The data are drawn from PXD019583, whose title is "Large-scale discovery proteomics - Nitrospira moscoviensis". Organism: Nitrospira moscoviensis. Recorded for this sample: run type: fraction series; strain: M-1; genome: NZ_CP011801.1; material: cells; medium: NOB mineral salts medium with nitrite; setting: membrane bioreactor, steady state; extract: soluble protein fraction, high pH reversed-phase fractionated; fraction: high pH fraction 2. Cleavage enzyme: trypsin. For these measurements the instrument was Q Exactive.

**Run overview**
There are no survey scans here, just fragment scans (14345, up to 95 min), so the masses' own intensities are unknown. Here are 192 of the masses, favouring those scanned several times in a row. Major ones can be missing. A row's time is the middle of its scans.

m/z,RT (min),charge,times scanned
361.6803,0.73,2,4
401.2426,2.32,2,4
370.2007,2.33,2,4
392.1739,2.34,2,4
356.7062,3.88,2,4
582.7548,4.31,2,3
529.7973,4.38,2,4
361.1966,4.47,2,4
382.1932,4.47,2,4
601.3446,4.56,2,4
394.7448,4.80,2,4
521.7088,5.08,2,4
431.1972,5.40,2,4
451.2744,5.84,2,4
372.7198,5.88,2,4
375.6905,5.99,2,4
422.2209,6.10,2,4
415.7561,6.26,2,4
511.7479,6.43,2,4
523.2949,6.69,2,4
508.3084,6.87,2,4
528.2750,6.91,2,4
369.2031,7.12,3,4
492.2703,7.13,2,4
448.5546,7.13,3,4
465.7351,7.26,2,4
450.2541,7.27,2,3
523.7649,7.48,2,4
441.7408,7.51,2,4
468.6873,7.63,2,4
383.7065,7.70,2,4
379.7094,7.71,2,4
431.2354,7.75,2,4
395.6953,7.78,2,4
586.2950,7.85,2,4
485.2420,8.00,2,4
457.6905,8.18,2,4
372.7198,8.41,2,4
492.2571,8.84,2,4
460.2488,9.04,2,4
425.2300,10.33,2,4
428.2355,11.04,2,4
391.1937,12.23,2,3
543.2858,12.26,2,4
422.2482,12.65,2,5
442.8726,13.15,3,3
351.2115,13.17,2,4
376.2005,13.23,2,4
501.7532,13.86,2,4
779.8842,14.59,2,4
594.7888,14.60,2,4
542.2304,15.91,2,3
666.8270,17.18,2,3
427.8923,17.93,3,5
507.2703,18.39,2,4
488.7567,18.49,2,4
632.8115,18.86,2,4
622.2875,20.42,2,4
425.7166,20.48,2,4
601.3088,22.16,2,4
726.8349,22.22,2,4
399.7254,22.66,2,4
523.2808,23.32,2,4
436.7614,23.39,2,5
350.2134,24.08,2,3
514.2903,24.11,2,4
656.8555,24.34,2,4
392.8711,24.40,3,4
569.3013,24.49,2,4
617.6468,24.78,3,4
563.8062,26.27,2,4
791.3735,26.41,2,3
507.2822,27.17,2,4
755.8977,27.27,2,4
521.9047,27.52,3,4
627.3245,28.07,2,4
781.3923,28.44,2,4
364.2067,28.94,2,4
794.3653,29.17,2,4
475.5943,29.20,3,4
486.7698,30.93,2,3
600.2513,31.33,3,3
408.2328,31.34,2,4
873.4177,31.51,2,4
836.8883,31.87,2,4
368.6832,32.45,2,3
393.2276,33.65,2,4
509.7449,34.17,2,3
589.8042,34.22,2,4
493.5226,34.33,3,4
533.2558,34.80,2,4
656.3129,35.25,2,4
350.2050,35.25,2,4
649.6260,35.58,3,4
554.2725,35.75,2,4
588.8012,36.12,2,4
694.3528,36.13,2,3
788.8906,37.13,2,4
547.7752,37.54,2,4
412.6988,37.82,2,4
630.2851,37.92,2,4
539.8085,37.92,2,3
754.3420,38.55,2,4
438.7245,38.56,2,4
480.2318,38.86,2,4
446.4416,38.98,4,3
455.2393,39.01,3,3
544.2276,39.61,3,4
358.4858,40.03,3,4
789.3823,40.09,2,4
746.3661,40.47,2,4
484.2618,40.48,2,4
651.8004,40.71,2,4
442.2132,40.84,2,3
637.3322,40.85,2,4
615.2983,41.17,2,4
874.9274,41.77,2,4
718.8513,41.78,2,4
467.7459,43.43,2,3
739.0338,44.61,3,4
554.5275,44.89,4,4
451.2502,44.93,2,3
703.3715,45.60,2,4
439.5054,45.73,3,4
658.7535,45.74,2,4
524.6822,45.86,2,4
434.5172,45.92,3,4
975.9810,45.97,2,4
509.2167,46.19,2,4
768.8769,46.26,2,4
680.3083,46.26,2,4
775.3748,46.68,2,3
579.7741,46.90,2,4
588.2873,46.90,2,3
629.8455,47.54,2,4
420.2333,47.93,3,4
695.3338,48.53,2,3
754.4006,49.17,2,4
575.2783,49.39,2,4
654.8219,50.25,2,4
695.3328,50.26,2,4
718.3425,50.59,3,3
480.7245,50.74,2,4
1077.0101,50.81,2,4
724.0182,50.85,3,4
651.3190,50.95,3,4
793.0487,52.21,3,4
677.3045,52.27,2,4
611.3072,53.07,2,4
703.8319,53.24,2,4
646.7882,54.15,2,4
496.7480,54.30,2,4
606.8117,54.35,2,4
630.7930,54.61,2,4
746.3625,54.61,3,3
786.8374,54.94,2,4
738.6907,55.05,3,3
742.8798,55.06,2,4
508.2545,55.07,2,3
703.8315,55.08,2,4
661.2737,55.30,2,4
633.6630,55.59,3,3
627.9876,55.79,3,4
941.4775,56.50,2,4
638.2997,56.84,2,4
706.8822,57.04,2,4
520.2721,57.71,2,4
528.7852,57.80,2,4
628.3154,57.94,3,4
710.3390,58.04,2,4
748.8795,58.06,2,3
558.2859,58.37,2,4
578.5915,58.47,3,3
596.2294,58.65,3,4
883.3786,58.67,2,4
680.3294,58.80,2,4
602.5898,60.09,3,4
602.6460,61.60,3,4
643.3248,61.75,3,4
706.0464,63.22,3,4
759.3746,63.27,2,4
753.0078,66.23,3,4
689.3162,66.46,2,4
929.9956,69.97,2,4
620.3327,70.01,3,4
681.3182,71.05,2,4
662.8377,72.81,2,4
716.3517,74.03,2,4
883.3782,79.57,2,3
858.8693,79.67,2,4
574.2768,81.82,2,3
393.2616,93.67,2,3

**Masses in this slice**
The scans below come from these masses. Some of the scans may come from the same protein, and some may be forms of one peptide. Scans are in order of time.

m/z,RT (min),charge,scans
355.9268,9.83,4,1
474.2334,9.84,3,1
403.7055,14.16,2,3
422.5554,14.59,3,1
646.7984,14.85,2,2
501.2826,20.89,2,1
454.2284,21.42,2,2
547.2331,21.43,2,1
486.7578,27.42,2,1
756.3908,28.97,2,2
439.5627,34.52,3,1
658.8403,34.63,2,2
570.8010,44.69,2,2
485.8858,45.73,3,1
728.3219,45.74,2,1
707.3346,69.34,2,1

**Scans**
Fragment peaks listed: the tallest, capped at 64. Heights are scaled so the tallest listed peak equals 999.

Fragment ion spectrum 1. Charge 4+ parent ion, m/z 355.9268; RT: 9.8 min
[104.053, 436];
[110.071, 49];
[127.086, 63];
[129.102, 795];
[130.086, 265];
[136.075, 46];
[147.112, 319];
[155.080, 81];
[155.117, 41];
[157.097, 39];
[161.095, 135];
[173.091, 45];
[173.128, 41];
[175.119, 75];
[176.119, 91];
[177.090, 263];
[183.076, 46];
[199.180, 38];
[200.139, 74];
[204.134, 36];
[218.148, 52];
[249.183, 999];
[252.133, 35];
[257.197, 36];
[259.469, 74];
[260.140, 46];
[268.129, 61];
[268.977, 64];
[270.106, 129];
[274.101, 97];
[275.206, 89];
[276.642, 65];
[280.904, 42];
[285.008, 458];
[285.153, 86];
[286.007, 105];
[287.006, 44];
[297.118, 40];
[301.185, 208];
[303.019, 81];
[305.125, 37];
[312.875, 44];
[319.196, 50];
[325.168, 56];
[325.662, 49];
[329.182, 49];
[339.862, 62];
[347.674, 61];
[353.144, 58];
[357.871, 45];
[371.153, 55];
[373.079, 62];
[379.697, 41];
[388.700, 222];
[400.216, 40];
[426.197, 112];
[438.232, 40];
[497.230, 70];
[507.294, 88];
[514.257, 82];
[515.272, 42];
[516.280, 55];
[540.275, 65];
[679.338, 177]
Putative IDs:
1. AKEANMPGDTMKK, almost certain
From: Probable transcriptional regulatory protein NITMOv2_0348 (NITMOv2_0348, A0A0K2G732)
Annotation:
[104.053, 436] "immonium M";
[110.071, 49] "unknown";
[127.086, 63] "unknown";
[129.102, 795] "y1-H2O";
[130.086, 265] "y1-NH3";
[136.075, 46] "unknown";
[147.112, 319] "y1";
[155.080, 81] "unknown";
[155.117, 41] "unknown";
[157.097, 39] "unknown";
[161.095, 135] "unknown";
[173.091, 45] "unknown";
[173.128, 41] "unknown";
[175.119, 75] "unknown";
[176.119, 91] "unknown";
[177.090, 263] "unknown";
[183.076, 46] "unknown";
[199.180, 38] "unknown";
[200.139, 74] "b2";
[204.134, 36] "unknown";
[218.148, 52] "unknown";
[249.183, 999] "unknown";
[252.133, 35] "unknown";
[257.197, 36] "y2-H2O";
[259.469, 74] "y7+++";
[260.140, 46] "unknown";
[268.129, 61] "unknown";
[268.977, 64] "unknown";
[270.106, 129] "internal-PGD";
[274.101, 97] "internal-GDT";
[275.206, 89] "y2";
[276.642, 65] "unknown";
[280.904, 42] "unknown";
[285.008, 458] "unknown";
[285.153, 86] "unknown";
[286.007, 105] "unknown";
[287.006, 44] "unknown";
[297.118, 40] "unknown";
[301.185, 208] "a3";
[303.019, 81] "unknown";
[305.125, 37] "unknown";
[312.875, 44] "unknown";
[319.196, 50] "unknown";
[325.168, 56] "unknown";
[325.662, 49] "unknown";
[329.182, 49] "b3";
[339.862, 62] "unknown";
[347.674, 61] "unknown";
[353.144, 58] "unknown";
[357.871, 45] "unknown";
[371.153, 55] "internal-PGDT";
[373.079, 62] "unknown";
[379.697, 41] "y7-H2O++";
[388.700, 222] "y7++";
[400.216, 40] "b4";
[426.197, 112] "unknown";
[438.232, 40] "unknown";
[497.230, 70] "b5-NH3";
[507.294, 88] "y4";
[514.257, 82] "b5";
[515.272, 42] "unknown";
[516.280, 55] "unknown";
[540.275, 65] "unknown";
[679.338, 177] "y6"

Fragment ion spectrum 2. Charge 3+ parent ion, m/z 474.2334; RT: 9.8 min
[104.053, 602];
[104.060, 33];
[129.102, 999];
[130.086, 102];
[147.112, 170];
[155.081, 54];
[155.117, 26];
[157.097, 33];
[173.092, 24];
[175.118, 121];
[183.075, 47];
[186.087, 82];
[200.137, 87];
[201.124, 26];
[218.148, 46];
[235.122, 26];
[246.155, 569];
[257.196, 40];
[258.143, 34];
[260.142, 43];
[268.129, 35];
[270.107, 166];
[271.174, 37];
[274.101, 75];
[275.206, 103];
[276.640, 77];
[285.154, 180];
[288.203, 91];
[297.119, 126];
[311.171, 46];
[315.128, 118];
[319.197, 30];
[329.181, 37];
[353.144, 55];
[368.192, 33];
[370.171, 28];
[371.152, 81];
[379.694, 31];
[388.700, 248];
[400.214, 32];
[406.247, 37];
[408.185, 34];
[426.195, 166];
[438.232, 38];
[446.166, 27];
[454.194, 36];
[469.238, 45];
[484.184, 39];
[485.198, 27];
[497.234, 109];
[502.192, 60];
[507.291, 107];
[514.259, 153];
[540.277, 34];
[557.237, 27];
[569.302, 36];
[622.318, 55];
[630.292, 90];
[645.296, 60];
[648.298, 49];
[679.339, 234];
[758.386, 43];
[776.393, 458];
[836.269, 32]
The same neutral mass as scan 1, at another charge and at about the same time. Recurring here: that scan's b3, b4, b5, y1, y2, y4, y6 and y7++.
Putative IDs:
1. AKEANMPGDTMKK, almost certain
From: Probable transcriptional regulatory protein NITMOv2_0348 (NITMOv2_0348, A0A0K2G732)
Annotation:
[104.053, 602] "immonium M";
[104.060, 33] "unknown";
[129.102, 999] "y1-H2O";
[130.086, 102] "y1-NH3";
[147.112, 170] "y1";
[155.081, 54] "unknown";
[155.117, 26] "unknown";
[157.097, 33] "unknown";
[173.092, 24] "unknown";
[175.118, 121] "unknown";
[183.075, 47] "unknown";
[186.087, 82] "unknown";
[200.137, 87] "b2";
[201.124, 26] "unknown";
[218.148, 46] "unknown";
[235.122, 26] "unknown";
[246.155, 569] "unknown";
[257.196, 40] "y2-H2O";
[258.143, 34] "unknown";
[260.142, 43] "unknown";
[268.129, 35] "unknown";
[270.107, 166] "internal-PGD";
[271.174, 37] "unknown";
[274.101, 75] "internal-GDT";
[275.206, 103] "y2";
[276.640, 77] "unknown";
[285.154, 180] "unknown";
[288.203, 91] "unknown";
[297.119, 126] "internal-EAN-H2O";
[311.171, 46] "b3-H2O";
[315.128, 118] "internal-EAN";
[319.197, 30] "unknown";
[329.181, 37] "b3";
[353.144, 55] "unknown";
[368.192, 33] "unknown";
[370.171, 28] "unknown";
[371.152, 81] "internal-PGDT";
[379.694, 31] "y7-H2O++";
[388.700, 248] "y7++";
[400.214, 32] "b4";
[406.247, 37] "y3";
[408.185, 34] "unknown";
[426.195, 166] "unknown";
[438.232, 38] "unknown";
[446.166, 27] "internal-EANM";
[454.194, 36] "unknown";
[469.238, 45] "unknown";
[484.184, 39] "unknown";
[485.198, 27] "unknown";
[497.234, 109] "b5-NH3";
[502.192, 60] "internal-PGDTM";
[507.291, 107] "y4";
[514.259, 153] "b5";
[540.277, 34] "unknown";
[557.237, 27] "unknown";
[569.302, 36] "unknown";
[622.318, 55] "y5";
[630.292, 90] "internal-PGDTMK";
[645.296, 60] "b6";
[648.298, 49] "unknown";
[679.339, 234] "y6";
[758.386, 43] "y7-H2O";
[776.393, 458] "y7";
[836.269, 32] "unknown"

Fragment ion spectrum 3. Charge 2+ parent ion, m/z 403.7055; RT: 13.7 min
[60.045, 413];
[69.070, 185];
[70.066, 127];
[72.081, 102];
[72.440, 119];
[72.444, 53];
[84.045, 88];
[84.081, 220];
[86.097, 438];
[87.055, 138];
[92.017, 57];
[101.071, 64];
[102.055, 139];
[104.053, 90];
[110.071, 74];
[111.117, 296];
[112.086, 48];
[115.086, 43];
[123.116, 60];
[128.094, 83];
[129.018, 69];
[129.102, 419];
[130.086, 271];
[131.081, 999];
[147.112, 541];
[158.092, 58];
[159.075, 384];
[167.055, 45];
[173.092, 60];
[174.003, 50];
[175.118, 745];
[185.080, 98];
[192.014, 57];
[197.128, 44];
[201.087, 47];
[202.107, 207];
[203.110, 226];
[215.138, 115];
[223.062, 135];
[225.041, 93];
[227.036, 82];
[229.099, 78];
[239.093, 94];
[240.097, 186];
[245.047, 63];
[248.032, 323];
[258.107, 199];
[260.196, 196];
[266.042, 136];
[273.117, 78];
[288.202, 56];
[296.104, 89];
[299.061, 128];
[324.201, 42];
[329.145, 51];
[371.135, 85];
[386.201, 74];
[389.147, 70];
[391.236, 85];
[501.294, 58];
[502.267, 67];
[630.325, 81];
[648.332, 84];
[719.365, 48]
Putative IDs:
1. SAEQMLK, almost certain
From: Probable transcriptional regulatory protein NITMOv2_0348 (NITMOv2_0348, A0A0K2G732)
Annotation:
[60.045, 413] "a1";
[69.070, 185] "unknown";
[70.066, 127] "unknown";
[72.081, 102] "unknown";
[72.440, 119] "unknown";
[72.444, 53] "unknown";
[84.045, 88] "immonium E-H2O";
[84.081, 220] "immonium K-NH3";
[86.097, 438] "immonium L/I";
[87.055, 138] "unknown";
[92.017, 57] "unknown";
[101.071, 64] "immonium Q";
[102.055, 139] "immonium E";
[104.053, 90] "immonium M";
[110.071, 74] "unknown";
[111.117, 296] "unknown";
[112.086, 48] "unknown";
[115.086, 43] "unknown";
[123.116, 60] "unknown";
[128.094, 83] "unknown";
[129.018, 69] "unknown";
[129.102, 419] "y1-H2O";
[130.086, 271] "y1-NH3";
[131.081, 999] "a2";
[147.112, 541] "y1";
[158.092, 58] "unknown";
[159.075, 384] "b2";
[167.055, 45] "unknown";
[173.092, 60] "unknown";
[174.003, 50] "unknown";
[175.118, 745] "unknown";
[185.080, 98] "unknown";
[192.014, 57] "unknown";
[197.128, 44] "unknown";
[201.087, 47] "unknown";
[202.107, 207] "unknown";
[203.110, 226] "unknown";
[215.138, 115] "unknown";
[223.062, 135] "unknown";
[225.041, 93] "unknown";
[227.036, 82] "unknown";
[229.099, 78] "unknown";
[239.093, 94] "unknown";
[240.097, 186] "unknown";
[245.047, 63] "unknown";
[248.032, 323] "unknown";
[258.107, 199] "unknown";
[260.196, 196] "y2";
[266.042, 136] "unknown";
[273.117, 78] "unknown";
[288.202, 56] "unknown";
[296.104, 89] "unknown";
[299.061, 128] "unknown";
[324.201, 42] "unknown";
[329.145, 51] "internal-AEQ";
[371.135, 85] "internal-EQM-H2O";
[386.201, 74] "unknown";
[389.147, 70] "internal-EQM";
[391.236, 85] "y3";
[501.294, 58] "unknown";
[502.267, 67] "y4-NH3";
[630.325, 81] "y5-H2O";
[648.332, 84] "y5";
[719.365, 48] "y6"

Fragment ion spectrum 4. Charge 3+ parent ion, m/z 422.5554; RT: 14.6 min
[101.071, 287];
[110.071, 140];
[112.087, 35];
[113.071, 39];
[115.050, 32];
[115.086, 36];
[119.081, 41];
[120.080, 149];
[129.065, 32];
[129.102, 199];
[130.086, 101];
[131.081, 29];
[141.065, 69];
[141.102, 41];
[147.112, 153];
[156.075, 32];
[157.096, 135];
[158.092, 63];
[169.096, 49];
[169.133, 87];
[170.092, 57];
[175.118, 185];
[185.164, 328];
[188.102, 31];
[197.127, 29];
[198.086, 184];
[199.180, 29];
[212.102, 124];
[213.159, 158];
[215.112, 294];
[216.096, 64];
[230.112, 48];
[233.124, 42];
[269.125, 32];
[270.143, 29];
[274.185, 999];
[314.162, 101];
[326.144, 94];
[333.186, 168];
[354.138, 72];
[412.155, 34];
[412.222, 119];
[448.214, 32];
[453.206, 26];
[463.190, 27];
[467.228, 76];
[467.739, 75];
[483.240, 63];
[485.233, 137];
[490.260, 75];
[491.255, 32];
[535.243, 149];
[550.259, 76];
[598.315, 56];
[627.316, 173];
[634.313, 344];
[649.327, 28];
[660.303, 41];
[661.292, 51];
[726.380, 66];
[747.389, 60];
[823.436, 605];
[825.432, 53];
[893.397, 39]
Putative IDs:
1. VGGTQPVHTDVR, almost certain
From: Sigma-54 dependent transcriptional regulator (NITMOv2_2895, A0A0K2GEB8)
Annotation:
[101.071, 287] "immonium Q";
[110.071, 140] "immonium H";
[112.087, 35] "immonium R-NH3";
[113.071, 39] "unknown";
[115.050, 32] "internal-GG";
[115.086, 36] "unknown";
[119.081, 41] "unknown";
[120.080, 149] "unknown";
[129.065, 32] "unknown";
[129.102, 199] "a2";
[130.086, 101] "unknown";
[131.081, 29] "unknown";
[141.065, 69] "unknown";
[141.102, 41] "unknown";
[147.112, 153] "unknown";
[156.075, 32] "unknown";
[157.096, 135] "b2";
[158.092, 63] "y1-NH3";
[169.096, 49] "unknown";
[169.133, 87] "internal-PV-CO";
[170.092, 57] "unknown";
[175.118, 185] "y1";
[185.164, 328] "unknown";
[188.102, 31] "unknown";
[197.127, 29] "internal-PV";
[198.086, 184] "internal-GGT-H2O";
[199.180, 29] "unknown";
[212.102, 124] "internal-TQ-H2O";
[213.159, 158] "unknown";
[215.112, 294] "unknown";
[216.096, 64] "internal-GGT";
[230.112, 48] "internal-TQ";
[233.124, 42] "unknown";
[269.125, 32] "unknown";
[270.143, 29] "unknown";
[274.185, 999] "y2";
[314.162, 101] "y5++";
[326.144, 94] "unknown";
[333.186, 168] "unknown";
[354.138, 72] "internal-HTD";
[412.155, 34] "unknown";
[412.222, 119] "y7++";
[448.214, 32] "unknown";
[453.206, 26] "internal-VHTD";
[463.190, 27] "unknown";
[467.228, 76] "unknown";
[467.739, 75] "y8-NH3++";
[483.240, 63] "unknown";
[485.233, 137] "unknown";
[490.260, 75] "y4";
[491.255, 32] "unknown";
[535.243, 149] "unknown";
[550.259, 76] "internal-PVHTD";
[598.315, 56] "unknown";
[627.316, 173] "y5";
[634.313, 344] "unknown";
[649.327, 28] "internal-PVHTDV";
[660.303, 41] "unknown";
[661.292, 51] "unknown";
[726.380, 66] "y6";
[747.389, 60] "unknown";
[823.436, 605] "y7";
[825.432, 53] "unknown";
[893.397, 39] "unknown"

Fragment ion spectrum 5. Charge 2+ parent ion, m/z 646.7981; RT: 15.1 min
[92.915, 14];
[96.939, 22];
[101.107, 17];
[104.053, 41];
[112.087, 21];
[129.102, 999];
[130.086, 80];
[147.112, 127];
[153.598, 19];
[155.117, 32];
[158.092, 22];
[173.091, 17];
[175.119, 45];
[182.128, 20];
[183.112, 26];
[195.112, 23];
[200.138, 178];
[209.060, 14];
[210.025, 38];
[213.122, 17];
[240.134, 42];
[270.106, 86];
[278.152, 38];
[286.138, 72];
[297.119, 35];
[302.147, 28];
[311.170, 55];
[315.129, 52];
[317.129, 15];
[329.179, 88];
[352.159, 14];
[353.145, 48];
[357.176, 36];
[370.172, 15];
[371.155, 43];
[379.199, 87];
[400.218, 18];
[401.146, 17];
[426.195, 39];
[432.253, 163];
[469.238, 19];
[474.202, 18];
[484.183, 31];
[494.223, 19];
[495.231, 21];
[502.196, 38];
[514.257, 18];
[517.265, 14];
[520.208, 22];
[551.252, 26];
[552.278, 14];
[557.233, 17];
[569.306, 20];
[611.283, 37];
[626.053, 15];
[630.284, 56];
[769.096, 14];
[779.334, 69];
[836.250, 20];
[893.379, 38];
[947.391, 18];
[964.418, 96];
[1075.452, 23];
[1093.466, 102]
Relative to scan 1, the neutral mass is about 128.10 Da lighter. Shared peaks include that scan's b2, b3, b4, b5 and y1. Moved by the same mass: scan 1's y4 to 379.199 (y3 here), y6 to 551.252 (y5 here).
Putative IDs:
1. AKEANMPGDTMK, almost certain
From: Probable transcriptional regulatory protein NITMOv2_0348 (NITMOv2_0348, A0A0K2G732)
Annotation:
[92.915, 14] "unknown";
[96.939, 22] "unknown";
[101.107, 17] "immonium K";
[104.053, 41] "immonium M";
[112.087, 21] "unknown";
[129.102, 999] "y1-H2O";
[130.086, 80] "y1-NH3";
[147.112, 127] "y1";
[153.598, 19] "unknown";
[155.117, 32] "unknown";
[158.092, 22] "unknown";
[173.091, 17] "unknown";
[175.119, 45] "unknown";
[182.128, 20] "b2-H2O";
[183.112, 26] "b2-NH3";
[195.112, 23] "unknown";
[200.138, 178] "b2";
[209.060, 14] "unknown";
[210.025, 38] "unknown";
[213.122, 17] "unknown";
[240.134, 42] "unknown";
[270.106, 86] "internal-PGD";
[278.152, 38] "y2";
[286.138, 72] "unknown";
[297.119, 35] "internal-EAN-H2O";
[302.147, 28] "unknown";
[311.170, 55] "b3-H2O";
[315.129, 52] "internal-EAN";
[317.129, 15] "unknown";
[329.179, 88] "b3";
[352.159, 14] "unknown";
[353.145, 48] "unknown";
[357.176, 36] "unknown";
[370.172, 15] "unknown";
[371.155, 43] "internal-PGDT";
[379.199, 87] "y3";
[400.218, 18] "b4";
[401.146, 17] "internal-MPGD";
[426.195, 39] "unknown";
[432.253, 163] "unknown";
[469.238, 19] "unknown";
[474.202, 18] "y9-NH3++";
[484.183, 31] "unknown";
[494.223, 19] "y4";
[495.231, 21] "unknown";
[502.196, 38] "internal-PGDTM";
[514.257, 18] "b5";
[517.265, 14] "unknown";
[520.208, 22] "unknown";
[551.252, 26] "y5";
[552.278, 14] "unknown";
[557.233, 17] "unknown";
[569.306, 20] "unknown";
[611.283, 37] "y11++";
[626.053, 15] "unknown";
[630.284, 56] "y6-H2O";
[769.096, 14] "unknown";
[779.334, 69] "y7";
[836.250, 20] "unknown";
[893.379, 38] "y8";
[947.391, 18] "y9-NH3";
[964.418, 96] "y9";
[1075.452, 23] "y10-H2O";
[1093.466, 102] "y10"

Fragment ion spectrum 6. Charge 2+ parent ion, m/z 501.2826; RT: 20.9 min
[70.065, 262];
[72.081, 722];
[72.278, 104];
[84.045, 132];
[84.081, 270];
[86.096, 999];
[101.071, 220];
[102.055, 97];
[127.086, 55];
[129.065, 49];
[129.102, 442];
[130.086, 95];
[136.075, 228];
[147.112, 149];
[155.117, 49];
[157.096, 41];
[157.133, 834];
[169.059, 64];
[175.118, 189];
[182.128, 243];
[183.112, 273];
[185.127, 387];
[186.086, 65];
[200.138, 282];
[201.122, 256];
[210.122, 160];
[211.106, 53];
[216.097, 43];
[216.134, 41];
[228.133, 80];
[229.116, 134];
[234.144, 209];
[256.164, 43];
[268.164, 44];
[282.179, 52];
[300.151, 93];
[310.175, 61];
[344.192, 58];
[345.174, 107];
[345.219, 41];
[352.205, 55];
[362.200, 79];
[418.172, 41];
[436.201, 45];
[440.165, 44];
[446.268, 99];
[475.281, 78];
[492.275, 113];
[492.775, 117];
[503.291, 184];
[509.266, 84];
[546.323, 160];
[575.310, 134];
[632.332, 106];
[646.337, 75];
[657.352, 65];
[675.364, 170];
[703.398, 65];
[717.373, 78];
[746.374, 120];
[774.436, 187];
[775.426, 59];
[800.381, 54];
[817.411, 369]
Putative IDs:
1. QVVEALQSK, almost certain
From: DUF1015 domain-containing protein (NITMOv2_3738, A0A0K2GH05)
Annotation:
[70.065, 262] "unknown";
[72.081, 722] "immonium V";
[72.278, 104] "unknown";
[84.045, 132] "immonium E-H2O";
[84.081, 270] "immonium K-NH3";
[86.096, 999] "immonium L/I";
[101.071, 220] "a1";
[102.055, 97] "immonium E";
[127.086, 55] "unknown";
[129.065, 49] "unknown";
[129.102, 442] "y1-H2O";
[130.086, 95] "y1-NH3";
[136.075, 228] "unknown";
[147.112, 149] "y1";
[155.117, 49] "unknown";
[157.096, 41] "unknown";
[157.133, 834] "internal-AL-CO";
[169.059, 64] "unknown";
[175.118, 189] "unknown";
[182.128, 243] "unknown";
[183.112, 273] "unknown";
[185.127, 387] "internal-AL";
[186.086, 65] "unknown";
[200.138, 282] "a2";
[201.122, 256] "internal-VE-CO";
[210.122, 160] "b2-H2O";
[211.106, 53] "b2-NH3";
[216.097, 43] "internal-QS";
[216.134, 41] "y2-H2O";
[228.133, 80] "b2";
[229.116, 134] "internal-VE";
[234.144, 209] "y2";
[256.164, 43] "unknown";
[268.164, 44] "unknown";
[282.179, 52] "unknown";
[300.151, 93] "internal-VEA";
[310.175, 61] "b3-NH3";
[344.192, 58] "y3-H2O";
[345.174, 107] "y3-NH3";
[345.219, 41] "unknown";
[352.205, 55] "unknown";
[362.200, 79] "y3";
[418.172, 41] "unknown";
[436.201, 45] "unknown";
[440.165, 44] "unknown";
[446.268, 99] "unknown";
[475.281, 78] "y4";
[492.275, 113] "precursor-H2O++";
[492.775, 117] "precursor-NH3++";
[503.291, 184] "unknown";
[509.266, 84] "b5-H2O";
[546.323, 160] "y5";
[575.310, 134] "unknown";
[632.332, 106] "unknown";
[646.337, 75] "unknown";
[657.352, 65] "y6-H2O";
[675.364, 170] "y6";
[703.398, 65] "unknown";
[717.373, 78] "unknown";
[746.374, 120] "unknown";
[774.436, 187] "y7";
[775.426, 59] "unknown";
[800.381, 54] "unknown";
[817.411, 369] "unknown"

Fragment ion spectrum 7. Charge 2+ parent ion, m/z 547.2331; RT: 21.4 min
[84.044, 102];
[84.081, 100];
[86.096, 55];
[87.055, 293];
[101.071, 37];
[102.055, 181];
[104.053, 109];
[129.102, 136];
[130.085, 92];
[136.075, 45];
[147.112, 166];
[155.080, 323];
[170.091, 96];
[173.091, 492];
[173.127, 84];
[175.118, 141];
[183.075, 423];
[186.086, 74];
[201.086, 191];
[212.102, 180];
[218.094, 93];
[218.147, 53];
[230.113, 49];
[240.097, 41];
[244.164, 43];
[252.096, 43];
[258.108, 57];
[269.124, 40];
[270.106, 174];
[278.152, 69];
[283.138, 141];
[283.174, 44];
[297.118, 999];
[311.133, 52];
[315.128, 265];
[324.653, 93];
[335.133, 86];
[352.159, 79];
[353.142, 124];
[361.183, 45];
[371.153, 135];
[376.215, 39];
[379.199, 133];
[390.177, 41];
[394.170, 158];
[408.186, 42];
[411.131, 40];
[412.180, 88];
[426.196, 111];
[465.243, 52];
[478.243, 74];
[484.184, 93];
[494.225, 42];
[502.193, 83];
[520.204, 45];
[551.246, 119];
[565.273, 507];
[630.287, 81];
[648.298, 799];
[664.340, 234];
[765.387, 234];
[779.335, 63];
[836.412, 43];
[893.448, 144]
Relative to scan 5, the neutral mass is about 199.13 Da lighter. The peaks in common include scan 5's y1, y2, y3, y4, y5 and y7. Shifted by that mass: scan 5's b4 to 201.086 (b2 here), b5 to 315.128 (b3 here).
Putative IDs:
1. EANMPGDTMK, almost certain
From: Probable transcriptional regulatory protein NITMOv2_0348 (NITMOv2_0348, A0A0K2G732)
Annotation:
[84.044, 102] "immonium E-H2O";
[84.081, 100] "immonium K-NH3";
[86.096, 55] "unknown";
[87.055, 293] "immonium N";
[101.071, 37] "unknown";
[102.055, 181] "a1";
[104.053, 109] "immonium M";
[129.102, 136] "y1-H2O";
[130.085, 92] "y1-NH3";
[136.075, 45] "unknown";
[147.112, 166] "y1";
[155.080, 323] "internal-PG";
[170.091, 96] "unknown";
[173.091, 492] "a2";
[173.127, 84] "unknown";
[175.118, 141] "unknown";
[183.075, 423] "b2-H2O";
[186.086, 74] "internal-AN";
[201.086, 191] "b2";
[212.102, 180] "unknown";
[218.094, 93] "unknown";
[218.147, 53] "unknown";
[230.113, 49] "unknown";
[240.097, 41] "unknown";
[244.164, 43] "unknown";
[252.096, 43] "unknown";
[258.108, 57] "unknown";
[269.124, 40] "unknown";
[270.106, 174] "internal-PGD";
[278.152, 69] "y2";
[283.138, 141] "unknown";
[283.174, 44] "unknown";
[297.118, 999] "b3-H2O";
[311.133, 52] "unknown";
[315.128, 265] "b3";
[324.653, 93] "y6++";
[335.133, 86] "unknown";
[352.159, 79] "unknown";
[353.142, 124] "unknown";
[361.183, 45] "unknown";
[371.153, 135] "internal-PGDT";
[376.215, 39] "unknown";
[379.199, 133] "y3";
[390.177, 41] "y7++";
[394.170, 158] "unknown";
[408.186, 42] "unknown";
[411.131, 40] "unknown";
[412.180, 88] "unknown";
[426.196, 111] "unknown";
[465.243, 52] "unknown";
[478.243, 74] "unknown";
[484.184, 93] "unknown";
[494.225, 42] "y4";
[502.193, 83] "internal-PGDTM";
[520.204, 45] "unknown";
[551.246, 119] "y5";
[565.273, 507] "unknown";
[630.287, 81] "y6-H2O";
[648.298, 799] "y6";
[664.340, 234] "unknown";
[765.387, 234] "unknown";
[779.335, 63] "y7";
[836.412, 43] "unknown";
[893.448, 144] "unknown"

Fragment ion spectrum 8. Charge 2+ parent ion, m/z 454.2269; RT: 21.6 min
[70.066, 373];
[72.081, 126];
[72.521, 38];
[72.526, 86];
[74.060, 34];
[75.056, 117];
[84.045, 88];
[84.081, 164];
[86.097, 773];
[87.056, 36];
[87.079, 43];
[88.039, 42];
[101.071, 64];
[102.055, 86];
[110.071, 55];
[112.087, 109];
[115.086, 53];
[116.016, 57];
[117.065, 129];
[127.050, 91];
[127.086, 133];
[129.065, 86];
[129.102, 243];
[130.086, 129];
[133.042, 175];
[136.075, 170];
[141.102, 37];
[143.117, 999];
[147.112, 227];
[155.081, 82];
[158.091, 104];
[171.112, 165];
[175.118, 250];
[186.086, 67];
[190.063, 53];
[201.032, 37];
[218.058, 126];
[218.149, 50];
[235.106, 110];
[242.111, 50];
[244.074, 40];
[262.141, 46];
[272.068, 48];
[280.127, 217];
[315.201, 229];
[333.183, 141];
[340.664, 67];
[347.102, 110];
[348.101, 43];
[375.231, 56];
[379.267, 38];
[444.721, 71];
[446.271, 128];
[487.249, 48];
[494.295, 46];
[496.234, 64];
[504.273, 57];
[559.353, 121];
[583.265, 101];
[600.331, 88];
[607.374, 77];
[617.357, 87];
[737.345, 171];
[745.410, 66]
Putative IDs:
1. GIGPSYADK, almost certain
From: Adenylosuccinate synthetase (purA, A0A0K2GHK8)
Annotation:
[70.066, 373] "immonium P";
[72.081, 126] "unknown";
[72.521, 38] "unknown";
[72.526, 86] "unknown";
[74.060, 34] "unknown";
[75.056, 117] "unknown";
[84.045, 88] "unknown";
[84.081, 164] "immonium K-NH3";
[86.097, 773] "immonium L/I";
[87.056, 36] "unknown";
[87.079, 43] "unknown";
[88.039, 42] "immonium D";
[101.071, 64] "unknown";
[102.055, 86] "unknown";
[110.071, 55] "unknown";
[112.087, 109] "unknown";
[115.086, 53] "unknown";
[116.016, 57] "unknown";
[117.065, 129] "unknown";
[127.050, 91] "unknown";
[127.086, 133] "internal-GP-CO";
[129.065, 86] "unknown";
[129.102, 243] "y1-H2O";
[130.086, 129] "y1-NH3";
[133.042, 175] "unknown";
[136.075, 170] "immonium Y";
[141.102, 37] "unknown";
[143.117, 999] "a2";
[147.112, 227] "y1";
[155.081, 82] "internal-GP";
[158.091, 104] "unknown";
[171.112, 165] "b2";
[175.118, 250] "unknown";
[186.086, 67] "unknown";
[190.063, 53] "unknown";
[201.032, 37] "unknown";
[218.058, 126] "unknown";
[218.149, 50] "unknown";
[235.106, 110] "internal-YA";
[242.111, 50] "internal-GPS";
[244.074, 40] "unknown";
[262.141, 46] "y2";
[272.068, 48] "unknown";
[280.127, 217] "unknown";
[315.201, 229] "unknown";
[333.183, 141] "y3";
[340.664, 67] "y6++";
[347.102, 110] "unknown";
[348.101, 43] "unknown";
[375.231, 56] "unknown";
[379.267, 38] "unknown";
[444.721, 71] "unknown";
[446.271, 128] "unknown";
[487.249, 48] "unknown";
[494.295, 46] "unknown";
[496.234, 64] "y4";
[504.273, 57] "unknown";
[559.353, 121] "unknown";
[583.265, 101] "y5";
[600.331, 88] "unknown";
[607.374, 77] "unknown";
[617.357, 87] "unknown";
[737.345, 171] "y7";
[745.410, 66] "unknown"

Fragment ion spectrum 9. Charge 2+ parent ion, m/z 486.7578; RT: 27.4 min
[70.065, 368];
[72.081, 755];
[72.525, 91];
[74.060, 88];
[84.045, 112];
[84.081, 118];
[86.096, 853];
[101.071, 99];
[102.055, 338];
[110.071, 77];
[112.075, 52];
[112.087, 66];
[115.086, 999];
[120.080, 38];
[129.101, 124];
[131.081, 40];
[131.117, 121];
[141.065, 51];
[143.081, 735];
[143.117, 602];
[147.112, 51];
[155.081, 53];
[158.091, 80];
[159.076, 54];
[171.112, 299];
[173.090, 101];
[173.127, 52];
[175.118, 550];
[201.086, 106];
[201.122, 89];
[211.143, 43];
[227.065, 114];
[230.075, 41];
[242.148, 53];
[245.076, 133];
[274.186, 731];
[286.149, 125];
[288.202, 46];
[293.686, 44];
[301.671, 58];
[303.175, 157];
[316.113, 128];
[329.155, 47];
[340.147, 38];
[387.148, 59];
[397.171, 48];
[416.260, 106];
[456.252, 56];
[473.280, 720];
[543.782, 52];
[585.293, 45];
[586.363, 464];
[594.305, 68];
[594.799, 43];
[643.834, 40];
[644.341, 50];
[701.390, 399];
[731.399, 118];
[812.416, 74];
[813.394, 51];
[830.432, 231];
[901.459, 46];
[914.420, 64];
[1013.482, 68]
Putative IDs:
1. AAEDLGLQR, almost certain
From: Sigma-54 dependent transcriptional regulator (NITMOv2_2895, A0A0K2GEB8)
Annotation:
[70.065, 368] "unknown";
[72.081, 755] "unknown";
[72.525, 91] "unknown";
[74.060, 88] "unknown";
[84.045, 112] "immonium E-H2O";
[84.081, 118] "unknown";
[86.096, 853] "immonium L/I";
[101.071, 99] "immonium Q";
[102.055, 338] "immonium E";
[110.071, 77] "unknown";
[112.075, 52] "unknown";
[112.087, 66] "immonium R-NH3";
[115.086, 999] "a2";
[120.080, 38] "unknown";
[129.101, 124] "unknown";
[131.081, 40] "unknown";
[131.117, 121] "unknown";
[141.065, 51] "unknown";
[143.081, 735] "b2";
[143.117, 602] "internal-LG-CO";
[147.112, 51] "unknown";
[155.081, 53] "unknown";
[158.091, 80] "y1-NH3";
[159.076, 54] "unknown";
[171.112, 299] "internal-LG";
[173.090, 101] "internal-AE-CO";
[173.127, 52] "unknown";
[175.118, 550] "y1";
[201.086, 106] "internal-AE";
[201.122, 89] "unknown";
[211.143, 43] "unknown";
[227.065, 114] "internal-ED-H2O";
[230.075, 41] "unknown";
[242.148, 53] "internal-LQ";
[245.076, 133] "internal-ED";
[274.186, 731] "unknown";
[286.149, 125] "y2-NH3";
[288.202, 46] "unknown";
[293.686, 44] "y5++";
[301.671, 58] "unknown";
[303.175, 157] "y2";
[316.113, 128] "internal-AED";
[329.155, 47] "unknown";
[340.147, 38] "unknown";
[387.148, 59] "b4";
[397.171, 48] "unknown";
[416.260, 106] "y3";
[456.252, 56] "y4-NH3";
[473.280, 720] "y4";
[543.782, 52] "unknown";
[585.293, 45] "unknown";
[586.363, 464] "y5";
[594.305, 68] "unknown";
[594.799, 43] "unknown";
[643.834, 40] "unknown";
[644.341, 50] "unknown";
[701.390, 399] "y6";
[731.399, 118] "unknown";
[812.416, 74] "y7-H2O";
[813.394, 51] "unknown";
[830.432, 231] "y7";
[901.459, 46] "unknown";
[914.420, 64] "unknown";
[1013.482, 68] "unknown"

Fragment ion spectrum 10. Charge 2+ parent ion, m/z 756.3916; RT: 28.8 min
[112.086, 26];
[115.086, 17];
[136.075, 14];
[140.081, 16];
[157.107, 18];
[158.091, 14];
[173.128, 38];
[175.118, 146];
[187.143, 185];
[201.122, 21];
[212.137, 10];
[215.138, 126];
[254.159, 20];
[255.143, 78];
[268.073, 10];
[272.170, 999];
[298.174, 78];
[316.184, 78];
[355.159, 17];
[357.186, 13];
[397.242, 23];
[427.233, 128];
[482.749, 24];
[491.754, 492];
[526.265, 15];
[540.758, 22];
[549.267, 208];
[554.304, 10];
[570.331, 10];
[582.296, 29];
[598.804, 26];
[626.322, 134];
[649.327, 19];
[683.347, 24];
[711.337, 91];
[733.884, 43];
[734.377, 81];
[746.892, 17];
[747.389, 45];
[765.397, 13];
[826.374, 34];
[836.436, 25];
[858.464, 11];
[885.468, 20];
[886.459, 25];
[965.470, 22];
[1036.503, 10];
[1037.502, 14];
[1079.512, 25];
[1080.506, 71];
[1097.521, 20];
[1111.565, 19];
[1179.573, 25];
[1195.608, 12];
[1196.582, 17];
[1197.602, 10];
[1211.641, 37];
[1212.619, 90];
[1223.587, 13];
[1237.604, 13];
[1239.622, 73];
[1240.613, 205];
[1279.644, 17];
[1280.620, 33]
Putative IDs: none found

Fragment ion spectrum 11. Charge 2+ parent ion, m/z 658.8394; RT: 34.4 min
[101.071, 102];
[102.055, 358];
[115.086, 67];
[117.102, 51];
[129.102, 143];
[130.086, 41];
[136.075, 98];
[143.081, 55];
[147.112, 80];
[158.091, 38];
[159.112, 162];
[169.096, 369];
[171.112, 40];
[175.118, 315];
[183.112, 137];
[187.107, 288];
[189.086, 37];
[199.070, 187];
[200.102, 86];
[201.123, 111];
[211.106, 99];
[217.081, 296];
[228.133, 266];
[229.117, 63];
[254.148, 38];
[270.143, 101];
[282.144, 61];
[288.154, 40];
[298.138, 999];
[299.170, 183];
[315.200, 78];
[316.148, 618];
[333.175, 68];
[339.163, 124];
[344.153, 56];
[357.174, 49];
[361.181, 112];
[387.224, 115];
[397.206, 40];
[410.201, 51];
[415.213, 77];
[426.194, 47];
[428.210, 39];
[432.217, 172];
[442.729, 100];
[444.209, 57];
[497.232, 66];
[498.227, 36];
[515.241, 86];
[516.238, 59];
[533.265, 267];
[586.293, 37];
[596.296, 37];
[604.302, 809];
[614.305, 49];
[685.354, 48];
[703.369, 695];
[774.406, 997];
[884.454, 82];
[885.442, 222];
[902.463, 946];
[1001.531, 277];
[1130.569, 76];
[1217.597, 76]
Putative IDs:
1. VSEVQAVATAGER, almost certain
From: DUF1015 domain-containing protein (NITMOv2_3738, A0A0K2GH05)
Annotation:
[101.071, 102] "immonium Q";
[102.055, 358] "immonium E";
[115.086, 67] "unknown";
[117.102, 51] "unknown";
[129.102, 143] "unknown";
[130.086, 41] "unknown";
[136.075, 98] "unknown";
[143.081, 55] "unknown";
[147.112, 80] "unknown";
[158.091, 38] "y1-NH3";
[159.112, 162] "a2";
[169.096, 369] "b2-H2O";
[171.112, 40] "internal-AV";
[175.118, 315] "y1";
[183.112, 137] "unknown";
[187.107, 288] "b2";
[189.086, 37] "internal-SE-CO";
[199.070, 187] "internal-SE-H2O";
[200.102, 86] "internal-QA";
[201.123, 111] "internal-EV-CO";
[211.106, 99] "internal-EV-H2O";
[217.081, 296] "internal-SE";
[228.133, 266] "internal-VQ";
[229.117, 63] "internal-EV";
[254.148, 38] "unknown";
[270.143, 101] "unknown";
[282.144, 61] "unknown";
[288.154, 40] "a3";
[298.138, 999] "b3-H2O";
[299.170, 183] "internal-VQA";
[315.200, 78] "unknown";
[316.148, 618] "b3";
[333.175, 68] "unknown";
[339.163, 124] "internal-EVQ-H2O";
[344.153, 56] "y3-NH3";
[357.174, 49] "internal-EVQ";
[361.181, 112] "y3";
[387.224, 115] "a4";
[397.206, 40] "b4-H2O";
[410.201, 51] "unknown";
[415.213, 77] "b4";
[426.194, 47] "unknown";
[428.210, 39] "internal-EVQA";
[432.217, 172] "y4";
[442.729, 100] "y9-H2O++";
[444.209, 57] "internal-SEVQ";
[497.232, 66] "unknown";
[498.227, 36] "unknown";
[515.241, 86] "unknown";
[516.238, 59] "y5-NH3";
[533.265, 267] "y5";
[586.293, 37] "y6-H2O";
[596.296, 37] "b6-H2O";
[604.302, 809] "y6";
[614.305, 49] "b6";
[685.354, 48] "y7-H2O";
[703.369, 695] "y7";
[774.406, 997] "y8";
[884.454, 82] "y9-H2O";
[885.442, 222] "y9-NH3";
[902.463, 946] "y9";
[1001.531, 277] "y10";
[1130.569, 76] "y11";
[1217.597, 76] "y12"

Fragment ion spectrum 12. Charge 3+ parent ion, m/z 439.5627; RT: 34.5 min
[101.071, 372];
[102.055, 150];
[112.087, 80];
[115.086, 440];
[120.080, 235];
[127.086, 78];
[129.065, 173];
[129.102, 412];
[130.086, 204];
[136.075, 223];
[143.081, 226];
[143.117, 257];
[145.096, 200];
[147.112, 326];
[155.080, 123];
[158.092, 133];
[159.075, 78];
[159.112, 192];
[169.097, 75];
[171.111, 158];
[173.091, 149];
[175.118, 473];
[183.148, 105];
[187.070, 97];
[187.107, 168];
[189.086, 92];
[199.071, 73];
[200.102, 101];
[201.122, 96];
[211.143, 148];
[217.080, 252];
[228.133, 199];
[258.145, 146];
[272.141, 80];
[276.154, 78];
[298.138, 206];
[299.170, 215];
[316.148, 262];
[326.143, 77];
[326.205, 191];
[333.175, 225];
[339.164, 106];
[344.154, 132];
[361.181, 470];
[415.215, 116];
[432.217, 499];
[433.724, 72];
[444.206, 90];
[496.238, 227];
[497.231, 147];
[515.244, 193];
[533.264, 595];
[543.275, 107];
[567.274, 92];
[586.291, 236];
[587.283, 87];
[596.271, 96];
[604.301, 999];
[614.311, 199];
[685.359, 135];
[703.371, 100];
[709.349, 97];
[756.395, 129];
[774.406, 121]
The same neutral mass as scan 11, in a different charge state and at about the same time. Recurring here: that scan's b6, y1, y3, y4, y5, y6, y7 and y8.
Putative IDs:
1. VSEVQAVATAGER, almost certain
From: DUF1015 domain-containing protein (NITMOv2_3738, A0A0K2GH05)
Annotation:
[101.071, 372] "immonium Q";
[102.055, 150] "immonium E";
[112.087, 80] "immonium R-NH3";
[115.086, 440] "unknown";
[120.080, 235] "unknown";
[127.086, 78] "unknown";
[129.065, 173] "internal-AG";
[129.102, 412] "unknown";
[130.086, 204] "unknown";
[136.075, 223] "unknown";
[143.081, 226] "unknown";
[143.117, 257] "internal-AV-CO";
[145.096, 200] "internal-AT-CO";
[147.112, 326] "unknown";
[155.080, 123] "internal-AT-H2O";
[158.092, 133] "y1-NH3";
[159.075, 78] "internal-GE-CO";
[159.112, 192] "a2";
[169.097, 75] "b2-H2O";
[171.111, 158] "internal-AV";
[173.091, 149] "internal-AT";
[175.118, 473] "y1";
[183.148, 105] "unknown";
[187.070, 97] "internal-GE";
[187.107, 168] "b2";
[189.086, 92] "internal-SE-CO";
[199.071, 73] "internal-SE-H2O";
[200.102, 101] "internal-QA";
[201.122, 96] "unknown";
[211.143, 148] "unknown";
[217.080, 252] "internal-SE";
[228.133, 199] "internal-VQ";
[258.145, 146] "unknown";
[272.141, 80] "unknown";
[276.154, 78] "unknown";
[298.138, 206] "b3-H2O";
[299.170, 215] "internal-VQA";
[316.148, 262] "b3";
[326.143, 77] "unknown";
[326.205, 191] "unknown";
[333.175, 225] "unknown";
[339.164, 106] "unknown";
[344.154, 132] "y3-NH3";
[361.181, 470] "y3";
[415.215, 116] "b4";
[432.217, 499] "y4";
[433.724, 72] "unknown";
[444.206, 90] "internal-SEVQ";
[496.238, 227] "unknown";
[497.231, 147] "unknown";
[515.244, 193] "unknown";
[533.264, 595] "y5";
[543.275, 107] "b5";
[567.274, 92] "unknown";
[586.291, 236] "y6-H2O";
[587.283, 87] "unknown";
[596.271, 96] "unknown";
[604.301, 999] "y6";
[614.311, 199] "b6";
[685.359, 135] "y7-H2O";
[703.371, 100] "y7";
[709.349, 97] "unknown";
[756.395, 129] "y8-H2O";
[774.406, 121] "y8"

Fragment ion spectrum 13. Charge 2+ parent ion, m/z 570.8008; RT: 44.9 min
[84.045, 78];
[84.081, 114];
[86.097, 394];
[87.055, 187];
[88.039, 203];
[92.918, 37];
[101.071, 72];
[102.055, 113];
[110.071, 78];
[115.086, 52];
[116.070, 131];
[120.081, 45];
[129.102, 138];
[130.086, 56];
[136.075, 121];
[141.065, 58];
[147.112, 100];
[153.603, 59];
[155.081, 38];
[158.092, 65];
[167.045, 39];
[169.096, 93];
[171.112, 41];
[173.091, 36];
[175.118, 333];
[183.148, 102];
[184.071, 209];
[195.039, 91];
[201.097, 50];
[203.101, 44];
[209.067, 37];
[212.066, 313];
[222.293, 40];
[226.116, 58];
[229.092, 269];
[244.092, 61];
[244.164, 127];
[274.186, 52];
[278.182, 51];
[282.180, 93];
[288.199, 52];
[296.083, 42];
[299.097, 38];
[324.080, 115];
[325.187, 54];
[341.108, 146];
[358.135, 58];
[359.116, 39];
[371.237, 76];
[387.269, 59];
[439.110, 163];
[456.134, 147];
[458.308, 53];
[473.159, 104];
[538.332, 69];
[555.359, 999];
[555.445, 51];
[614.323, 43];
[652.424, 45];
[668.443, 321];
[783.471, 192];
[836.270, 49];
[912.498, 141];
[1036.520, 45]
Putative IDs:
1. NNEDIPALVR, almost certain
From: HTH cro/C1-type domain-containing protein (NITMOv2_2949, A0A0K2GER5)
Annotation:
[84.045, 78] "immonium E-H2O";
[84.081, 114] "unknown";
[86.097, 394] "immonium L/I";
[87.055, 187] "a1";
[88.039, 203] "immonium D";
[92.918, 37] "unknown";
[101.071, 72] "unknown";
[102.055, 113] "immonium E";
[110.071, 78] "unknown";
[115.086, 52] "unknown";
[116.070, 131] "unknown";
[120.081, 45] "unknown";
[129.102, 138] "unknown";
[130.086, 56] "unknown";
[136.075, 121] "unknown";
[141.065, 58] "unknown";
[147.112, 100] "unknown";
[153.603, 59] "unknown";
[155.081, 38] "unknown";
[158.092, 65] "y1-NH3";
[167.045, 39] "unknown";
[169.096, 93] "internal-PA";
[171.112, 41] "unknown";
[173.091, 36] "unknown";
[175.118, 333] "y1";
[183.148, 102] "unknown";
[184.071, 209] "unknown";
[195.039, 91] "unknown";
[201.097, 50] "a2";
[203.101, 44] "unknown";
[209.067, 37] "unknown";
[212.066, 313] "b2-NH3";
[222.293, 40] "unknown";
[226.116, 58] "unknown";
[229.092, 269] "b2";
[244.092, 61] "internal-NE";
[244.164, 127] "unknown";
[274.186, 52] "y2";
[278.182, 51] "y5++";
[282.180, 93] "internal-IPA";
[288.199, 52] "unknown";
[296.083, 42] "unknown";
[299.097, 38] "unknown";
[324.080, 115] "unknown";
[325.187, 54] "unknown";
[341.108, 146] "b3-NH3";
[358.135, 58] "b3";
[359.116, 39] "internal-NED";
[371.237, 76] "unknown";
[387.269, 59] "y3";
[439.110, 163] "unknown";
[456.134, 147] "b4-NH3";
[458.308, 53] "y4";
[473.159, 104] "b4";
[538.332, 69] "y5-NH3";
[555.359, 999] "y5";
[555.445, 51] "unknown";
[614.323, 43] "unknown";
[652.424, 45] "unknown";
[668.443, 321] "y6";
[783.471, 192] "y7";
[836.270, 49] "unknown";
[912.498, 141] "unknown";
[1036.520, 45] "unknown"

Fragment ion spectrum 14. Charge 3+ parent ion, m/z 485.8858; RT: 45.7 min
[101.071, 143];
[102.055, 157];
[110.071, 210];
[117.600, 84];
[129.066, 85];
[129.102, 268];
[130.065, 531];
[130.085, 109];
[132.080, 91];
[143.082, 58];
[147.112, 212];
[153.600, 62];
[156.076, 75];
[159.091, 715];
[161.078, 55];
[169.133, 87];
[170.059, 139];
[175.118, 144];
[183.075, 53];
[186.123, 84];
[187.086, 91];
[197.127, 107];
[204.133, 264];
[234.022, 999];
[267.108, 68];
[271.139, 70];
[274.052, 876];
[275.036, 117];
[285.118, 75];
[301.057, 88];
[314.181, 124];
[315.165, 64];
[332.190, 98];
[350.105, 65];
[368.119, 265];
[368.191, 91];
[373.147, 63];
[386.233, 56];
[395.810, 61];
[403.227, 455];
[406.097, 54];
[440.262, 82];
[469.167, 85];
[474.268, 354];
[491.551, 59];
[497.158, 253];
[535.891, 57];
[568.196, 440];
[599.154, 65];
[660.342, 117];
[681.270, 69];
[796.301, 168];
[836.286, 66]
Putative IDs:
1. DDHEALDWAAQGK, almost certain
From: DUF1015 domain-containing protein (NITMOv2_3738, A0A0K2GH05)
Annotation:
[101.071, 143] "immonium Q";
[102.055, 157] "immonium E";
[110.071, 210] "immonium H";
[117.600, 84] "unknown";
[129.066, 85] "unknown";
[129.102, 268] "y1-H2O";
[130.065, 531] "unknown";
[130.085, 109] "y1-NH3";
[132.080, 91] "unknown";
[143.082, 58] "internal-AA";
[147.112, 212] "y1";
[153.600, 62] "unknown";
[156.076, 75] "unknown";
[159.091, 715] "immonium W";
[161.078, 55] "unknown";
[169.133, 87] "unknown";
[170.059, 139] "unknown";
[175.118, 144] "unknown";
[183.075, 53] "unknown";
[186.123, 84] "y2-H2O";
[187.086, 91] "unknown";
[197.127, 107] "unknown";
[204.133, 264] "y2";
[234.022, 999] "unknown";
[267.108, 68] "internal-HE";
[271.139, 70] "internal-AAQ";
[274.052, 876] "unknown";
[275.036, 117] "unknown";
[285.118, 75] "unknown";
[301.057, 88] "unknown";
[314.181, 124] "y3-H2O";
[315.165, 64] "y3-NH3";
[332.190, 98] "y3";
[350.105, 65] "b3-H2O";
[368.119, 265] "b3";
[368.191, 91] "unknown";
[373.147, 63] "internal-DWA";
[386.233, 56] "unknown";
[395.810, 61] "unknown";
[403.227, 455] "y4";
[406.097, 54] "unknown";
[440.262, 82] "unknown";
[469.167, 85] "a4";
[474.268, 354] "y5";
[491.551, 59] "unknown";
[497.158, 253] "b4";
[535.891, 57] "unknown";
[568.196, 440] "b5";
[599.154, 65] "unknown";
[660.342, 117] "y6";
[681.270, 69] "b6";
[796.301, 168] "b7";
[836.286, 66] "unknown"

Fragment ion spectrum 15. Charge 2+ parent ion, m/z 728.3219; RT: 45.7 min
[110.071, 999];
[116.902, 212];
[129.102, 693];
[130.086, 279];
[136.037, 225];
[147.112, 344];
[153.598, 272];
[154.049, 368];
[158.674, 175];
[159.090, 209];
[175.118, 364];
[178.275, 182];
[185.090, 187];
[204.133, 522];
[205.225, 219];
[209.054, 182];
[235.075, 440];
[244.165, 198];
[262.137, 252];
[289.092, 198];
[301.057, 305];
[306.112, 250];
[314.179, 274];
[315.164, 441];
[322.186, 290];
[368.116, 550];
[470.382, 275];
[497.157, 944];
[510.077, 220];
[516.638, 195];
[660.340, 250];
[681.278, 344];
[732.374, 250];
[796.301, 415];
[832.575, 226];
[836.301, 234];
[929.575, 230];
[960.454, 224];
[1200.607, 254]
Same neutral mass as scan 14, in a different charge state and at about the same time. Shared peaks include that scan's b3, b4, b6, b7, y1, y2 and y6.
Putative IDs:
1. DDHEALDWAAQGK, almost certain
From: DUF1015 domain-containing protein (NITMOv2_3738, A0A0K2GH05)
Annotation:
[110.071, 999] "immonium H";
[116.902, 212] "unknown";
[129.102, 693] "y1-H2O";
[130.086, 279] "y1-NH3";
[136.037, 225] "unknown";
[147.112, 344] "y1";
[153.598, 272] "unknown";
[154.049, 368] "unknown";
[158.674, 175] "unknown";
[159.090, 209] "immonium W";
[175.118, 364] "unknown";
[178.275, 182] "unknown";
[185.090, 187] "unknown";
[204.133, 522] "y2";
[205.225, 219] "unknown";
[209.054, 182] "unknown";
[235.075, 440] "unknown";
[244.165, 198] "unknown";
[262.137, 252] "unknown";
[289.092, 198] "unknown";
[301.057, 305] "unknown";
[306.112, 250] "unknown";
[314.179, 274] "y3-H2O";
[315.164, 441] "y3-NH3";
[322.186, 290] "unknown";
[368.116, 550] "b3";
[470.382, 275] "unknown";
[497.157, 944] "b4";
[510.077, 220] "unknown";
[516.638, 195] "unknown";
[660.340, 250] "y6";
[681.278, 344] "b6";
[732.374, 250] "unknown";
[796.301, 415] "b7";
[832.575, 226] "unknown";
[836.301, 234] "unknown";
[929.575, 230] "unknown";
[960.454, 224] "unknown";
[1200.607, 254] "unknown"

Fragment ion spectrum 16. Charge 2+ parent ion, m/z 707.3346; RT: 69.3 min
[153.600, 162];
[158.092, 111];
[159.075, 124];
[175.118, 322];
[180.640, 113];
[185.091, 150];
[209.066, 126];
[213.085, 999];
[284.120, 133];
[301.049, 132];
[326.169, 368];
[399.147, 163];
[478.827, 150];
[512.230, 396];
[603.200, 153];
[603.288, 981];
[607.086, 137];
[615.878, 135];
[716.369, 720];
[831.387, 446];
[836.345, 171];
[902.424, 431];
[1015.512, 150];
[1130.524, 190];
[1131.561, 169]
Putative IDs:
1. DAPDLADIPAMER, almost certain
From: Cobyrinate a,c-diamide synthase (cobB, A0A0K2GAQ6)
Annotation:
[153.600, 162] "unknown";
[158.092, 111] "y1-NH3";
[159.075, 124] "a2";
[175.118, 322] "y1";
[180.640, 113] "unknown";
[185.091, 150] "internal-PD-CO";
[209.066, 126] "unknown";
[213.085, 999] "internal-PD";
[284.120, 133] "b3";
[301.049, 132] "unknown";
[326.169, 368] "internal-PDL";
[399.147, 163] "b4";
[478.827, 150] "unknown";
[512.230, 396] "b5";
[603.200, 153] "unknown";
[603.288, 981] "y5";
[607.086, 137] "unknown";
[615.878, 135] "unknown";
[716.369, 720] "y6";
[831.387, 446] "y7";
[836.345, 171] "unknown";
[902.424, 431] "y8";
[1015.512, 150] "y9";
[1130.524, 190] "y10";
[1131.561, 169] "unknown"

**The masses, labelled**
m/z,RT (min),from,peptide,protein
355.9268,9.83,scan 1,AKEANMPGDTMKK,Probable transcriptional regulatory protein NITMOv2_0348 (A0A0K2G732)
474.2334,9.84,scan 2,AKEANMPGDTMKK,Probable transcriptional regulatory protein NITMOv2_0348 (A0A0K2G732)
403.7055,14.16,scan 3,SAEQMLK,Probable transcriptional regulatory protein NITMOv2_0348 (A0A0K2G732)
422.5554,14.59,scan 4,VGGTQPVHTDVR,Sigma-54 dependent transcriptional regulator (A0A0K2GEB8)
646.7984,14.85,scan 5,AKEANMPGDTMK,Probable transcriptional regulatory protein NITMOv2_0348 (A0A0K2G732)
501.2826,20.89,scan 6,QVVEALQSK,DUF1015 domain-containing protein (A0A0K2GH05)
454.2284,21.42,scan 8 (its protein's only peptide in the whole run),GIGPSYADK,purA (rests on one peptide)
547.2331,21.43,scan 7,EANMPGDTMK,Probable transcriptional regulatory protein NITMOv2_0348 (A0A0K2G732)
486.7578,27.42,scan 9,AAEDLGLQR,Sigma-54 dependent transcriptional regulator (A0A0K2GEB8)
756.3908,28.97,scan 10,not assigned,-
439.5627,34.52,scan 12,VSEVQAVATAGER,DUF1015 domain-containing protein (A0A0K2GH05)
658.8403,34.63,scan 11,VSEVQAVATAGER,DUF1015 domain-containing protein (A0A0K2GH05)
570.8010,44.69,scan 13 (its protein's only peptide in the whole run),NNEDIPALVR,HTH cro/C1-type domain-containing protein (A0A0K2GER5) (rests on one peptide)
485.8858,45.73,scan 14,DDHEALDWAAQGK,DUF1015 domain-containing protein (A0A0K2GH05)
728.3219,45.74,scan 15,DDHEALDWAAQGK,DUF1015 domain-containing protein (A0A0K2GH05)
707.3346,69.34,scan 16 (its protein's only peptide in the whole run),DAPDLADIPAMER,cobB (rests on one peptide)

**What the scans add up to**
- Scans 1, 2, 3, 5 and 7: 4 peptides of Probable transcriptional regulatory protein NITMOv2_0348 (NITMOv2_0348, A0A0K2G732). These scans cover residues 55-67 and 212-218 of its 252 residues.
- Scans 4 and 9: 2 peptides of Sigma-54 dependent transcriptional regulator (NITMOv2_2895, A0A0K2GEB8). These scans cover residues 278-289 and 442-450 of its 478 residues.
- Scans 6, 11, 12, 14 and 15: 3 peptides of DUF1015 domain-containing protein (NITMOv2_3738, A0A0K2GH05). These scans cover residues 205-213, 381-393 and 405-417 of its 440 residues.